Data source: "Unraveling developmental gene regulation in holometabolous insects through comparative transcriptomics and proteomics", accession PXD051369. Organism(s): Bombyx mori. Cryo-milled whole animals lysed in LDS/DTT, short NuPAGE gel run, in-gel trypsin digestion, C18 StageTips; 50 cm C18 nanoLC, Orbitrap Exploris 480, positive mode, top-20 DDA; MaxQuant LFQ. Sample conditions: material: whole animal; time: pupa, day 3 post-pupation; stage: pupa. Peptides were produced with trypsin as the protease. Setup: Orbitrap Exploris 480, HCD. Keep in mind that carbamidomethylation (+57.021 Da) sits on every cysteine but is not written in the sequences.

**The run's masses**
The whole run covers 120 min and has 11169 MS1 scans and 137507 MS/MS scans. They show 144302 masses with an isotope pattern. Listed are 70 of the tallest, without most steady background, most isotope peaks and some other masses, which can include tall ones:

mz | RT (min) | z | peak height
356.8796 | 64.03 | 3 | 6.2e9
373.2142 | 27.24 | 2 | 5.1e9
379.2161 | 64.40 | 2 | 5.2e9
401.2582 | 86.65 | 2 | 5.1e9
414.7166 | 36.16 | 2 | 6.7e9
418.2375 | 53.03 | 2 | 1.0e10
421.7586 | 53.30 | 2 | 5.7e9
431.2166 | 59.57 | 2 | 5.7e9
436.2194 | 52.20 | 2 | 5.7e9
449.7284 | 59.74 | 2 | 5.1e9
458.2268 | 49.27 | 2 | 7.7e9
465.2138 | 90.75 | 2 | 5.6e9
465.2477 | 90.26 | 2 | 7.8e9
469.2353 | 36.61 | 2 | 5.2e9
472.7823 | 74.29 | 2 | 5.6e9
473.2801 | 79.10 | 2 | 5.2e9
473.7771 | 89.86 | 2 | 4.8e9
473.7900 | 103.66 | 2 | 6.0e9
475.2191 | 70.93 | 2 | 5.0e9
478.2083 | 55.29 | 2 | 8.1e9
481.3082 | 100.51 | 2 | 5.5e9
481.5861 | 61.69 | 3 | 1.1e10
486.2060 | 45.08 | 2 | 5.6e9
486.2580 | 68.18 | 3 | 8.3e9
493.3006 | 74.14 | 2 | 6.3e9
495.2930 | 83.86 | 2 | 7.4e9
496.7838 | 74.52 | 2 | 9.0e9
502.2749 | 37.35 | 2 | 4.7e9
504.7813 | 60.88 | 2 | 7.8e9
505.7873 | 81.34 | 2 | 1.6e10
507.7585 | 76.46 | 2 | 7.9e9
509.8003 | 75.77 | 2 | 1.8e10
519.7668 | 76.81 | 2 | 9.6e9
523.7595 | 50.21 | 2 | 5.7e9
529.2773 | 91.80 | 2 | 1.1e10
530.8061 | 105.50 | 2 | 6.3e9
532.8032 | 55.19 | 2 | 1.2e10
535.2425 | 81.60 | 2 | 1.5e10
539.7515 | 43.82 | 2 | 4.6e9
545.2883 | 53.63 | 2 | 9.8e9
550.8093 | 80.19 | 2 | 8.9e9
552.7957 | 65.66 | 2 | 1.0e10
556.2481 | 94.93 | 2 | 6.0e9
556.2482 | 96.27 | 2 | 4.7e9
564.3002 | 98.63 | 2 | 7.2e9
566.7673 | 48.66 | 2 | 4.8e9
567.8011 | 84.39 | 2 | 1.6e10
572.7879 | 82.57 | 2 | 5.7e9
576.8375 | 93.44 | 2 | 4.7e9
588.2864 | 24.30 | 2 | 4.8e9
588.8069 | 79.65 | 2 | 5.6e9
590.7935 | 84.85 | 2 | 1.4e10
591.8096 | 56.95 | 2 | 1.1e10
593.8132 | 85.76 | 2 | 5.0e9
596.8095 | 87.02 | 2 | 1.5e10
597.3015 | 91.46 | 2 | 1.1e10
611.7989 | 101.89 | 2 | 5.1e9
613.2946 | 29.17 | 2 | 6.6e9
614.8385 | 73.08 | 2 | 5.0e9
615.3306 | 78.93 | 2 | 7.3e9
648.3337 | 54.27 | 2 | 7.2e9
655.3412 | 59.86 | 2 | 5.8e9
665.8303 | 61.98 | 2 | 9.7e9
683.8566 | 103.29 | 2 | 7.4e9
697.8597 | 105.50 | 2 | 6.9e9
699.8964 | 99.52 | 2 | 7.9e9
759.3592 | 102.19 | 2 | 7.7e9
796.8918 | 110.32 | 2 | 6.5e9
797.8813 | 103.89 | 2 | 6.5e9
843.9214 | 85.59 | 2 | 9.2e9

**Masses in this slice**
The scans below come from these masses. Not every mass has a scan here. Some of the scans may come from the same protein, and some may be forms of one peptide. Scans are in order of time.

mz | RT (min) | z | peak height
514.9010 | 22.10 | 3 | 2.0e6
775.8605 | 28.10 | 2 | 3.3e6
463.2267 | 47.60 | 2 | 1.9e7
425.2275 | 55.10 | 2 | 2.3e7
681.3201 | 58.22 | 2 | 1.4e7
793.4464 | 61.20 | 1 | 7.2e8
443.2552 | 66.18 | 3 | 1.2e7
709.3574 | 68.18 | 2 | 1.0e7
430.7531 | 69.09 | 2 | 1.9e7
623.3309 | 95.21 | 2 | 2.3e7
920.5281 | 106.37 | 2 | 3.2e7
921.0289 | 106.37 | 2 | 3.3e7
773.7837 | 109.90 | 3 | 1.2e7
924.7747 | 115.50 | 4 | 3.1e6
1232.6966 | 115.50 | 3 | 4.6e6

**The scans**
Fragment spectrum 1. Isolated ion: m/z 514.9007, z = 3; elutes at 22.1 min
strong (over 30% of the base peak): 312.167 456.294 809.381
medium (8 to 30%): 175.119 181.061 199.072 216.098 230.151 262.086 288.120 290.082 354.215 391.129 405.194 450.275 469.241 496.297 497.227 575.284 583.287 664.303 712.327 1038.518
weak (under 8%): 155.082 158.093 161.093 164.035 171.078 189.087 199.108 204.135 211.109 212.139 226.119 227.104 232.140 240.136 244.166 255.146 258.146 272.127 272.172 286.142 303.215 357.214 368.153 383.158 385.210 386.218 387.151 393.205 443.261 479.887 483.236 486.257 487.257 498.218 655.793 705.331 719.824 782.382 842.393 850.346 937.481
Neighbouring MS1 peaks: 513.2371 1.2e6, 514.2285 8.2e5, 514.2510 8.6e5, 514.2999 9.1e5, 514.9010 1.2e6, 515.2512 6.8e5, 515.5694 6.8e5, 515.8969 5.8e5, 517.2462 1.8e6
Peak labels: y1 (175.12) | y5 (583.29) | y6 (712.33) | y7 (809.38) | y7²⁺ (405.19) | y8 (937.48) | y8²⁺ (469.24) | y9 (1038.52) | y11²⁺ (664.30) | b2 (216.10) | y1-NH3 (158.09) | y10-H2O²⁺ (575.28) | y11-NH3²⁺ (655.79) | y12-NH3²⁺ (719.82) | b2-NH3 (199.07) | CET internal (391.13)
Candidate: SQCETKPESGYTR
Estimated probability: 99%
Could also be: none
From: Nicastrin (A0A8R2M258)

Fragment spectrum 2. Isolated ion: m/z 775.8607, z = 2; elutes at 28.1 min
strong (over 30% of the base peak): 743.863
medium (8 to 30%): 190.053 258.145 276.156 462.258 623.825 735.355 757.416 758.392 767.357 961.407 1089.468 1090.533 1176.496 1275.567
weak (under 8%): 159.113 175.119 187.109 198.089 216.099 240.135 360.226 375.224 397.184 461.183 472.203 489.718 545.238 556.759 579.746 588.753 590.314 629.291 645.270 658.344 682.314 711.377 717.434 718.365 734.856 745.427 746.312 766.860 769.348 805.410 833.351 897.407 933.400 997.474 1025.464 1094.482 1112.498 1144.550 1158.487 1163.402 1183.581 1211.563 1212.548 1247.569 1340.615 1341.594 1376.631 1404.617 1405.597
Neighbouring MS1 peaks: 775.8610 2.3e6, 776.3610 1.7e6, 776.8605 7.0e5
Peak labels: y2 (276.16) | y3 (375.22) | y4 (462.26) | y5 (590.31) | y6 (718.37) | y7 (805.41) | y10 (1090.53) | y11²⁺ (623.83) | b1 (190.05) | b3 (461.18) | b5 (645.27) | b6 (746.31) | b7 (833.35) | b8 (961.41) | b9 (1089.47) | b9²⁺ (545.24) | b10 (1176.50) | b10²⁺ (588.75) | b11 (1275.57) | b12 (1404.62) | y2-H2O (258.15) | b3-CH4SO (397.18) | b6-CH4SO (682.31) | b7-CH4SO (769.35) | b8-CH4SO (897.41) | b8-H2O²⁺ (472.20) | b9-CH4SO (1025.46) | b10-CH4SO (1112.50) | b10-H2O (1158.49) | b10-H2O²⁺ (579.75) | b11-CH4SO (1211.56) | b12-CH4SO (1340.62) | a11 (1247.57) | prec-CH4SO²⁺ (743.86) | prec-H2O²⁺ (766.86) | prec-NH3²⁺ (767.36) | SV-CO internal (159.11) | SV internal (187.11) | SQ-H2O internal (198.09) | SQ internal (216.10) | PSTSQQ internal (629.29)
Candidate: [Acetyl]-M[Oxidation]DRPSTSQQSVEK
Estimated probability: 99%
Could also be: none
From: ascorbate ferrireductase (transmembrane) (A0A8R2AQ77)

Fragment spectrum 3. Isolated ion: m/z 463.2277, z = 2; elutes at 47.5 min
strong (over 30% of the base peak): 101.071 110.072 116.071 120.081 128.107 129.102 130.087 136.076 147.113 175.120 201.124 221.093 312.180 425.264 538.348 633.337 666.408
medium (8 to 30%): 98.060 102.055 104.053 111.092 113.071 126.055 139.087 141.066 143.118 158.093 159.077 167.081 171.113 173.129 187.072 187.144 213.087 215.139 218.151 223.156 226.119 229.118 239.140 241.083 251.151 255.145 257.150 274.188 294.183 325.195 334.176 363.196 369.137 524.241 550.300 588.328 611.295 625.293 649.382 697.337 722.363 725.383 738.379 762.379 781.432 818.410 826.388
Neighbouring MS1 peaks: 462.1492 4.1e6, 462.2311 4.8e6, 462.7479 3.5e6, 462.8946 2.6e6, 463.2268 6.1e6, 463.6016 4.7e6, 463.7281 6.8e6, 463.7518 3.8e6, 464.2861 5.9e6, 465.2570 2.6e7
Peak labels: y1 (175.12) | y2 (274.19) | y4 (550.30) | y5 (697.34) | b2 (229.12) | y1-NH3 (158.09) | y5-CH4SO (633.34) | y6-CH4SO (762.38) | a2 (201.12) | imm E (102.06) | imm M (104.05) | imm F (120.08)
Candidate: VEM[Oxidation]FEVR
Estimated probability: 85%
Could also be: none
From: ascorbate ferrireductase (transmembrane) (A0A8R2AQ77)

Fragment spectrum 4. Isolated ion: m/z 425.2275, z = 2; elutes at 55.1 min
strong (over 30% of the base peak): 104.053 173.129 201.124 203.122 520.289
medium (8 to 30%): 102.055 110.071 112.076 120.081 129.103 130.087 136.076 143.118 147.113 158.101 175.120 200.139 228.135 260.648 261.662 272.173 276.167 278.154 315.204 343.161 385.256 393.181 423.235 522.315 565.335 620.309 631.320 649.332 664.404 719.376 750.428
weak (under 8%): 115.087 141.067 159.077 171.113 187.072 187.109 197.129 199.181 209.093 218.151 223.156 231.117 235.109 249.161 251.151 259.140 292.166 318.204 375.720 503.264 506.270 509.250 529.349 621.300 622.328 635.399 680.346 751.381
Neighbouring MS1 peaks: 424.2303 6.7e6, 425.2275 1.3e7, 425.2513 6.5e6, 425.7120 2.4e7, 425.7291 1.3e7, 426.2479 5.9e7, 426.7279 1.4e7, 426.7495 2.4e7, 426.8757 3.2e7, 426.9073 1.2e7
Peak labels: y1 (175.12) | y2 (276.17) | y3 (423.24) | y4 (520.29) | y4²⁺ (260.65) | y5 (649.33) | b2 (201.12) | y2-NH3 (259.14) | y4-NH3 (503.26) | y5-H2O (631.32) | a2 (173.13) | imm E (102.06) | imm F (120.08)
Candidate: SLEPFTR
Estimated probability: 80%
Could also be: none
From: DNA/pantothenate metabolism flavoprotein C-terminal domain-containing protein (A0A8R2LW38), if the peptide is right

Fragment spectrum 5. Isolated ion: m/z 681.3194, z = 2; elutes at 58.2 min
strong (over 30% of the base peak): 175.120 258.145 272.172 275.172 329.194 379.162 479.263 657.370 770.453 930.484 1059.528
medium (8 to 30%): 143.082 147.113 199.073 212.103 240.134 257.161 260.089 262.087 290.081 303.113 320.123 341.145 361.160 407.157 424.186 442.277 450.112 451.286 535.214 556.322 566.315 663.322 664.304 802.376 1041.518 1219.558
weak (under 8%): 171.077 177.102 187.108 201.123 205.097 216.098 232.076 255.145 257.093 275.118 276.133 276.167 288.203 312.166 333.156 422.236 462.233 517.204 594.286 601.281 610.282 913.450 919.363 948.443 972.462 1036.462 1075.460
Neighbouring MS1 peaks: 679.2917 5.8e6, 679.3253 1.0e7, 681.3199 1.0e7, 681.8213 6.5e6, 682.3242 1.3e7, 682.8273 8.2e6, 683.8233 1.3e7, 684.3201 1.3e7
Peak labels: y1 (175.12) | y2 (272.17) | y3 (329.19) | y4 (442.28) | y5 (556.32) | y6 (657.37) | y7 (770.45) | y8 (930.48) | y9 (1059.53) | y10 (1219.56) | y10²⁺ (610.28) | b2 (143.08) | b3 (303.11) | y2-NH3 (255.15) | y3-NH3 (312.17) | y8-NH3 (913.45) | y9-H2O (1041.52) | y10-H2O²⁺ (601.28) | a3 (275.12) | TN internal (216.10) | AC internal (232.08) | CE-CO internal (262.09) | CE internal (290.08) | CEC internal (450.11)
Candidate: AACECLTNLGPR
Estimated probability: 99%
Could also be: none
From: DNA/pantothenate metabolism flavoprotein C-terminal domain-containing protein (A0A8R2LW38)

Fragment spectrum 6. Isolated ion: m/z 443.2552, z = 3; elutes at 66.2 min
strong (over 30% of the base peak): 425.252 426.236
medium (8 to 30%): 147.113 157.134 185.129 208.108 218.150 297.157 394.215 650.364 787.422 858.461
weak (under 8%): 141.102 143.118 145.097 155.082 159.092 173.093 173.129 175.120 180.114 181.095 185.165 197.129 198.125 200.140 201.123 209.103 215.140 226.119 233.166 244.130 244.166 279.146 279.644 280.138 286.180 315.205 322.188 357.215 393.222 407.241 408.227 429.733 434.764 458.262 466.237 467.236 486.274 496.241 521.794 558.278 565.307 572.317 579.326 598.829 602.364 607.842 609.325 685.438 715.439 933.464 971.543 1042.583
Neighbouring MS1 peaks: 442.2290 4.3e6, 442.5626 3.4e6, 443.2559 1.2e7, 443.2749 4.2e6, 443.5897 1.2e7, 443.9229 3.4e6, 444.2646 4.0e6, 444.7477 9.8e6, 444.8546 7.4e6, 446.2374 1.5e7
Peak labels: y1 (175.12) | y3 (466.24) | y4 (579.33) | y5 (650.36) | y6 (787.42) | y6²⁺ (394.22) | y7 (858.46) | y7²⁺ (429.73) | y8 (971.54) | y8²⁺ (486.27) | y9 (1042.58) | y9²⁺ (521.79) | y10²⁺ (572.32) | y11²⁺ (607.84) | b2 (185.13) | b4 (357.22) | y11-H2O²⁺ (598.83) | a2 (157.13) | ATA-H2O internal (226.12) | ATA internal (244.13) | LAH internal (322.19) | ALAH internal (393.22)
Candidate: LATALAHALYQR
Estimated probability: 99%
Could also be: none
From: Nicastrin (A0A8R2M258)

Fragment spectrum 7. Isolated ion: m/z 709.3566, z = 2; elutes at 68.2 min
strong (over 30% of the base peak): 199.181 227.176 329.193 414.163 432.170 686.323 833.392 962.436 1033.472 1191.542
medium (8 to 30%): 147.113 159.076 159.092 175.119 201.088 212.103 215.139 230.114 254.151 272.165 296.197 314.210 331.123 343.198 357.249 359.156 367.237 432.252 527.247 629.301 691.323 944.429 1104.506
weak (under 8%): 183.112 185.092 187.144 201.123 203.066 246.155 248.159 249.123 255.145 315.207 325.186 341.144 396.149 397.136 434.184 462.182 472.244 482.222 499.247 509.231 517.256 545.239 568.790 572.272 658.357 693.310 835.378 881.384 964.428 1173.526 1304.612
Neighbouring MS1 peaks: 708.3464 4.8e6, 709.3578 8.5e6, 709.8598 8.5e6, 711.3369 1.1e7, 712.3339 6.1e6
Peak labels: y1 (175.12) | y3 (329.19) | y6 (629.30) | y7 (686.32) | y8 (833.39) | y9 (962.44) | y10 (1033.47) | y11 (1104.51) | y12 (1191.54) | b2 (227.18) | b3 (314.21) | y2-NH3 (255.15) | y9-H2O (944.43) | y12-H2O (1173.53) | b3-H2O (296.20) | b4-H2O (367.24) | a2 (199.18) | SA internal (159.08) | LS-H2O internal (183.11) | AE internal (201.09) | LS internal (201.12) | SAA-H2O internal (212.10) | SAA internal (230.11) | LSAA internal (343.20) | SAAE internal (359.16)
Candidate: LLSAAEFGGNEGPR
Estimated probability: 99%
Could also be: none
From: Nicastrin (A0A8R2M258)

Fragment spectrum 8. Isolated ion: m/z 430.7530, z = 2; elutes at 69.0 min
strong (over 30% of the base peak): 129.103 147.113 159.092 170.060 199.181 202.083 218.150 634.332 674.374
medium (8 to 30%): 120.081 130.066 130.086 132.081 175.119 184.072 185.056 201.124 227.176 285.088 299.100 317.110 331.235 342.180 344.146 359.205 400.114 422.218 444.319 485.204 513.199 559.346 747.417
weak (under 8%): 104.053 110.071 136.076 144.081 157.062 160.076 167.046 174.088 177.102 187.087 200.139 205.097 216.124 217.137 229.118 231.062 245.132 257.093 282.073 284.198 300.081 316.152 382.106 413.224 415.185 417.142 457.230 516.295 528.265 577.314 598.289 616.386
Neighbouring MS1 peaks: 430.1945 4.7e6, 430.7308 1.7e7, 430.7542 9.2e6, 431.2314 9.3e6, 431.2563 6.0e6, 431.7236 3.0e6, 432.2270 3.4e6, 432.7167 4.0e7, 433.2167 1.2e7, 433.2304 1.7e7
Peak labels: y1 (175.12) | y3 (359.21) | y5 (577.31) | y6 (634.33) | y7 (747.42) | b2 (227.18) | b3 (284.20) | y3-NH3 (342.18) | a2 (199.18) | imm F (120.08)
Candidate: LLGFAPSR
Estimated probability: 95%
Could also be: none
From: Calcium load-activated calcium channel (101738669, A0A8R2AMF8)
Looks chimeric with: WDDLLAK, 2+, precursor 430.73. Ions: y1 (147.11) | y2 (218.15) | y3 (331.24) | b3 (417.14) | y4 (444.32) | y5 (559.35) | y6 (674.37)

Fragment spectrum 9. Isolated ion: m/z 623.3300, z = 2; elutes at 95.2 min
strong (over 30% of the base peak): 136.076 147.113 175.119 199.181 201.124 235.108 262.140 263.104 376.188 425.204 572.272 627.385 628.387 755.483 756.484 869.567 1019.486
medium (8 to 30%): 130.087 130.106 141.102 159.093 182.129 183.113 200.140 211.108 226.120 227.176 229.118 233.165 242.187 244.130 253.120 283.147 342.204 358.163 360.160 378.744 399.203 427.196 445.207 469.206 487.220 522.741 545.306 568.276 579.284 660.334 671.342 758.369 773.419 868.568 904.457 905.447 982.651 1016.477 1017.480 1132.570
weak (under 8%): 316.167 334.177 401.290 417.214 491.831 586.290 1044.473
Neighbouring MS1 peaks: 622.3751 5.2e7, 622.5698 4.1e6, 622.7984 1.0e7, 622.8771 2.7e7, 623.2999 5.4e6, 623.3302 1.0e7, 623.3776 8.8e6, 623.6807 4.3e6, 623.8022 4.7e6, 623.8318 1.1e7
Peak labels: y1 (175.12) | y4 (545.31) | y5 (660.33) | y6 (773.42) | y7 (904.46) | y8 (1019.49) | y9 (1132.57) | b2 (227.18) | b3 (342.20) | a2 (199.18) | LDM internal (360.16)
Candidate: LLDMLDIQER
Estimated probability: 99%
Could also be: none
From: DNA/pantothenate metabolism flavoprotein C-terminal domain-containing protein (A0A8R2LW38)

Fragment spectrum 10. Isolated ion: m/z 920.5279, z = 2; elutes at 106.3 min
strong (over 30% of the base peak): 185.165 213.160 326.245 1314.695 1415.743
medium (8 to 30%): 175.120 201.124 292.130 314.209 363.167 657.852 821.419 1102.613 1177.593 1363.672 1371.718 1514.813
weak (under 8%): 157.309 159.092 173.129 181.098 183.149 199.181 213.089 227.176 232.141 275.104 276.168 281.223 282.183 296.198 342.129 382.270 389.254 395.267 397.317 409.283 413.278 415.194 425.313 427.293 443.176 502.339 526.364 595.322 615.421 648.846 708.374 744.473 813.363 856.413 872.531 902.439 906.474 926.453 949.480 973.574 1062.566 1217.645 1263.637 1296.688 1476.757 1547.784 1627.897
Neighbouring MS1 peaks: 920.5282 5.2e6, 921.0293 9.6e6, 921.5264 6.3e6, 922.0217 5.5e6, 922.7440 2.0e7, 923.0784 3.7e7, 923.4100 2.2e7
Peak labels: y1 (175.12) | y2 (276.17) | y3 (389.25) | y4 (502.34) | y5 (615.42) | y7 (872.53) | y8 (973.57) | y9 (1102.61) | y10 (1217.65) | y11 (1314.70) | y11²⁺ (657.85) | y12 (1415.74) | y12²⁺ (708.37) | y13 (1514.81) | y14 (1627.90) | b2 (213.16) | b3 (326.25) | b4 (425.31) | b5 (526.36) | y11-H2O (1296.69) | y11-H2O²⁺ (648.85) | a2 (185.17) | a4 (397.32) | VT-CO internal (173.13) | IL-CO internal (199.18) | VT internal (201.12) | PD internal (213.09) | IL internal (227.18) | LVT-H2O internal (296.20) | LVT internal (314.21) | PDE internal (342.13) | ILVT internal (427.29) | TPDE internal (443.18)
Candidate: VILVTPDETQEILLTR
Estimated probability: 99%
Could also be: none
From: DNA/pantothenate metabolism flavoprotein C-terminal domain-containing protein (A0A8R2LW38)
Looks chimeric with: YQALWDLQPESLYGR, 2+, precursor 919.96. Ions: y2 (232.14) | b2 (292.13) | b3 (363.17) | y5 (595.32) | y7 (821.42) | y8 (949.48) | y9 (1062.57) | y10 (1177.59) | y11 (1363.67) | y12 (1476.76) | y13 (1547.78)

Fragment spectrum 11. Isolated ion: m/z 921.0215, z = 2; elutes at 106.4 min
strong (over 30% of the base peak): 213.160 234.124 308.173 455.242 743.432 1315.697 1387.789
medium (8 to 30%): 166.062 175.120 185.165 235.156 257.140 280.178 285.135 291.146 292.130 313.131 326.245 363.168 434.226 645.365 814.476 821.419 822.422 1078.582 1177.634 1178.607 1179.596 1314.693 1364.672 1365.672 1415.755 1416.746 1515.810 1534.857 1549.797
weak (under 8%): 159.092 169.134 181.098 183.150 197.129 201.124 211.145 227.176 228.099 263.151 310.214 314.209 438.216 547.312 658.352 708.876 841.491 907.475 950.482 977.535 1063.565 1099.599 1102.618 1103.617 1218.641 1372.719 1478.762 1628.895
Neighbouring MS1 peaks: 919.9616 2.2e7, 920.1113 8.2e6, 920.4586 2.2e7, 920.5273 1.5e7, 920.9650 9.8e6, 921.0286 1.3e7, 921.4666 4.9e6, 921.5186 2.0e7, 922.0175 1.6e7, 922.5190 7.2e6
Against scan 10, the neutral mass is about 0.99 Da heavier. The peaks in common include that scan's b2, b3 and y1. Shifted by that mass, divided by the ion's charge: scan 10's y9 to 1103.62, y10 to 1218.64, y11 to 1315.70, y11²⁺ to 658.35, y12 to 1416.75.
Peak labels: y1 (175.12) | y9 (1103.62) | y10 (1218.64) | y11 (1315.70) | y11²⁺ (658.35) | y12 (1416.75) | y12²⁺ (708.88) | y13 (1515.81) | y14 (1628.90) | b2 (213.16) | b3 (326.25) | a2 (185.17)
Candidate: VILVTPDETQ[Deamidated]EILLTR
Estimated probability: 70%
Could also be: none
From: DNA/pantothenate metabolism flavoprotein C-terminal domain-containing protein (A0A8R2LW38), if the peptide is right

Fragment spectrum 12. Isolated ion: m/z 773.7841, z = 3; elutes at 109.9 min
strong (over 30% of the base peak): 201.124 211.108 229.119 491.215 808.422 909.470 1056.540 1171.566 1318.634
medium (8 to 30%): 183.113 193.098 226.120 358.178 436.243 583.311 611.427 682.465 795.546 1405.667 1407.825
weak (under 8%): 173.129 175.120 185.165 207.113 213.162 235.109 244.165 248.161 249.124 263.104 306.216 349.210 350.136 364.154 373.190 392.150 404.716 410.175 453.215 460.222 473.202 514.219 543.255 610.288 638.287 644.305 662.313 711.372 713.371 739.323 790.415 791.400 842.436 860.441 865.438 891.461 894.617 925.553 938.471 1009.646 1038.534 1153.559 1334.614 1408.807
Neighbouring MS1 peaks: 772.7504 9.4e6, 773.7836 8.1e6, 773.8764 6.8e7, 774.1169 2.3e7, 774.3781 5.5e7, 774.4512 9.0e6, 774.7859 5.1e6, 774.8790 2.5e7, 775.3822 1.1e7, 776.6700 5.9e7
Peak labels: y1 (175.12) | y5 (611.43) | y5²⁺ (306.22) | y6 (682.47) | y7 (795.55) | y8 (894.62) | y9 (1009.65) | y13 (1407.83) | b14²⁺ (713.37) | b5-H2O (453.22)
Candidate: GPNTTITVKPDSVDVLAPILLR
Estimated probability: 90%
Could also be: none
From: DNA/pantothenate metabolism flavoprotein C-terminal domain-containing protein (A0A8R2LW38)

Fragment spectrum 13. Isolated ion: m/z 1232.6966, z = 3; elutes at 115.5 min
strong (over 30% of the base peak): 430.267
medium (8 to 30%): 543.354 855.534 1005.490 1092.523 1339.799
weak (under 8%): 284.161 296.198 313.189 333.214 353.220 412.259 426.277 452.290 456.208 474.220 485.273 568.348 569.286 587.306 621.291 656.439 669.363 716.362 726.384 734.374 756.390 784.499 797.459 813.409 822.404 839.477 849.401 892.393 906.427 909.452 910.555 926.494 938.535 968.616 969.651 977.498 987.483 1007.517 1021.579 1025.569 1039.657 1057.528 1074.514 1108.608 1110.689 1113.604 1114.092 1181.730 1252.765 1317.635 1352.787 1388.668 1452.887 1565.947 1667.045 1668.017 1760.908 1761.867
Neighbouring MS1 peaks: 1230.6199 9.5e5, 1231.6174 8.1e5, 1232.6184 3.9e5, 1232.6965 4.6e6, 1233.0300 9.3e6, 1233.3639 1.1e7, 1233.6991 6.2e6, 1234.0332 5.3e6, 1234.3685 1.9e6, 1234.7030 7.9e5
Peak labels: y3 (333.21) | y4 (430.27) | y5 (543.35) | y6 (656.44) | y7 (784.50) | y8 (855.53) | y9 (968.62) | y10 (1039.66) | y11 (1110.69) | y12 (1181.73) | y13 (1252.77) | y14 (1339.80) | y15 (1452.89) | b5 (474.22) | b6 (587.31) | b7 (734.37) | b8 (849.40) | b9 (906.43) | b10 (1005.49) | b11 (1092.52) | b14 (1317.64) | b15 (1388.67) | y4-H2O (412.26) | b5-H2O (456.21) | b7-H2O (716.36) | b10-H2O (987.48) | b11-H2O (1074.51) | a10 (977.50) | VSP internal (284.16) | LAQ internal (313.19) | QLIP internal (452.29)
Candidate: IDSASLFDGVSPGAASSVVGLVTLISAAAALAQLIPVSK
Estimated probability: 90%
Could also be: none
From: Nicastrin (A0A8R2M258)

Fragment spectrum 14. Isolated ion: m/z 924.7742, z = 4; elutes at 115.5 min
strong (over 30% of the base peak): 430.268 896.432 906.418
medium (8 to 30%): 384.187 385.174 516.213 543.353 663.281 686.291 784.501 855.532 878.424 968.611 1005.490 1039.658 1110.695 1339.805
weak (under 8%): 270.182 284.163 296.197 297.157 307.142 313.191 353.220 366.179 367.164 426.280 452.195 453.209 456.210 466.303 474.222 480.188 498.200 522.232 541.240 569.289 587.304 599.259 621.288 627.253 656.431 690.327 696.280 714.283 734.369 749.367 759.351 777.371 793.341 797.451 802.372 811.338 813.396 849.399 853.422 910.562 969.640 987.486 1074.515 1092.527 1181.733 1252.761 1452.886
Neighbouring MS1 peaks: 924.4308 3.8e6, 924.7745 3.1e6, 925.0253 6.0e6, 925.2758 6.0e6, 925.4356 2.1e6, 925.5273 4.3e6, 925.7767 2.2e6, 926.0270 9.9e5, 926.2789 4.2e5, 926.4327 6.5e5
The same neutral mass as scan 13, in a different charge state and at about the same time. Shared peaks include scan 13's y8, y9, y10, y11, y12, y13, y14 and y15.
Peak labels: y4 (430.27) | y5 (543.35) | y6 (656.43) | y7 (784.50) | y8 (855.53) | y9 (968.61) | y10 (1039.66) | y11 (1110.70) | y12 (1181.73) | y13 (1252.76) | y14 (1339.81) | y15 (1452.89) | b5 (474.22) | b6 (587.30) | b7 (734.37) | b8 (849.40) | b9 (906.42) | b10 (1005.49) | b11 (1092.53) | b5-H2O (456.21) | b6-H2O (569.29) | b10-H2O (987.49) | b11-H2O (1074.52) | a9 (878.42) | VGL internal (270.18) | VSP internal (284.16) | PGAA internal (297.16) | PGAAS internal (384.19)
Candidate: IDSASLFDGVSPGAASSVVGLVTLISAAAALAQLIPVSK
Estimated probability: 90%
Could also be: none
From: Nicastrin (A0A8R2M258)

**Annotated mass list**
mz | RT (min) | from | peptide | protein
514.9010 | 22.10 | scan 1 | SQCETKPESGYTR | Nicastrin (A0A8R2M258)
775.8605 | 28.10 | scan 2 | [Acetyl]-M[Oxidation]DRPSTSQQSVEK | ascorbate ferrireductase (transmembrane) (A0A8R2AQ77)
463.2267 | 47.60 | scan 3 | VEM[Oxidation]FEVR | ascorbate ferrireductase (transmembrane) (A0A8R2AQ77)
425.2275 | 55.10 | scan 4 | SLEPFTR (uncertain) | DNA/pantothenate metabolism flavoprotein C-terminal domain-containing protein (A0A8R2LW38), if the peptide is right
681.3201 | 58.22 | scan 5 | AACECLTNLGPR | DNA/pantothenate metabolism flavoprotein C-terminal domain-containing protein (A0A8R2LW38)
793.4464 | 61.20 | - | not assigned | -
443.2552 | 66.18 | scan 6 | LATALAHALYQR | Nicastrin (A0A8R2M258)
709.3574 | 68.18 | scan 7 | LLSAAEFGGNEGPR | Nicastrin (A0A8R2M258)
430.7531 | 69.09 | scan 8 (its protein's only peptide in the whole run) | LLGFAPSR | Calcium load-activated calcium channel (A0A8R2AMF8) (rests on one peptide)
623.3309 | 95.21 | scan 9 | LLDMLDIQER | DNA/pantothenate metabolism flavoprotein C-terminal domain-containing protein (A0A8R2LW38)
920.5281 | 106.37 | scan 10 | VILVTPDETQEILLTR | DNA/pantothenate metabolism flavoprotein C-terminal domain-containing protein (A0A8R2LW38)
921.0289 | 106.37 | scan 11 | VILVTPDETQ[Deamidated]EILLTR (uncertain) | DNA/pantothenate metabolism flavoprotein C-terminal domain-containing protein (A0A8R2LW38), if the peptide is right
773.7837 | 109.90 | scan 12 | GPNTTITVKPDSVDVLAPILLR | DNA/pantothenate metabolism flavoprotein C-terminal domain-containing protein (A0A8R2LW38)
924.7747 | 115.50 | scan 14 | IDSASLFDGVSPGAASSVVGLVTLISAAAALAQLIPVSK | Nicastrin (A0A8R2M258)
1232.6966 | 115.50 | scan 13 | IDSASLFDGVSPGAASSVVGLVTLISAAAALAQLIPVSK | Nicastrin (A0A8R2M258)

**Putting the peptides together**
- Scans 1, 6, 7, 13 and 14: 4 peptides of Nicastrin (A0A8R2M258). These scans cover residues 263-301, 501-512, 544-557 and 597-609 of its 724 residues.
- Scans 2 and 3: 2 peptides of ascorbate ferrireductase (transmembrane) (A0A8R2AQ77). These scans cover residues 1-20 of its 263 residues.
- Scans 5, 9, 10 and 12: 4 peptides of DNA/pantothenate metabolism flavoprotein C-terminal domain-containing protein (A0A8R2LW38). These scans cover residues 104-135, 162-173 and 268-283 of its 337 residues. Scans 4 and 11 may belong here too.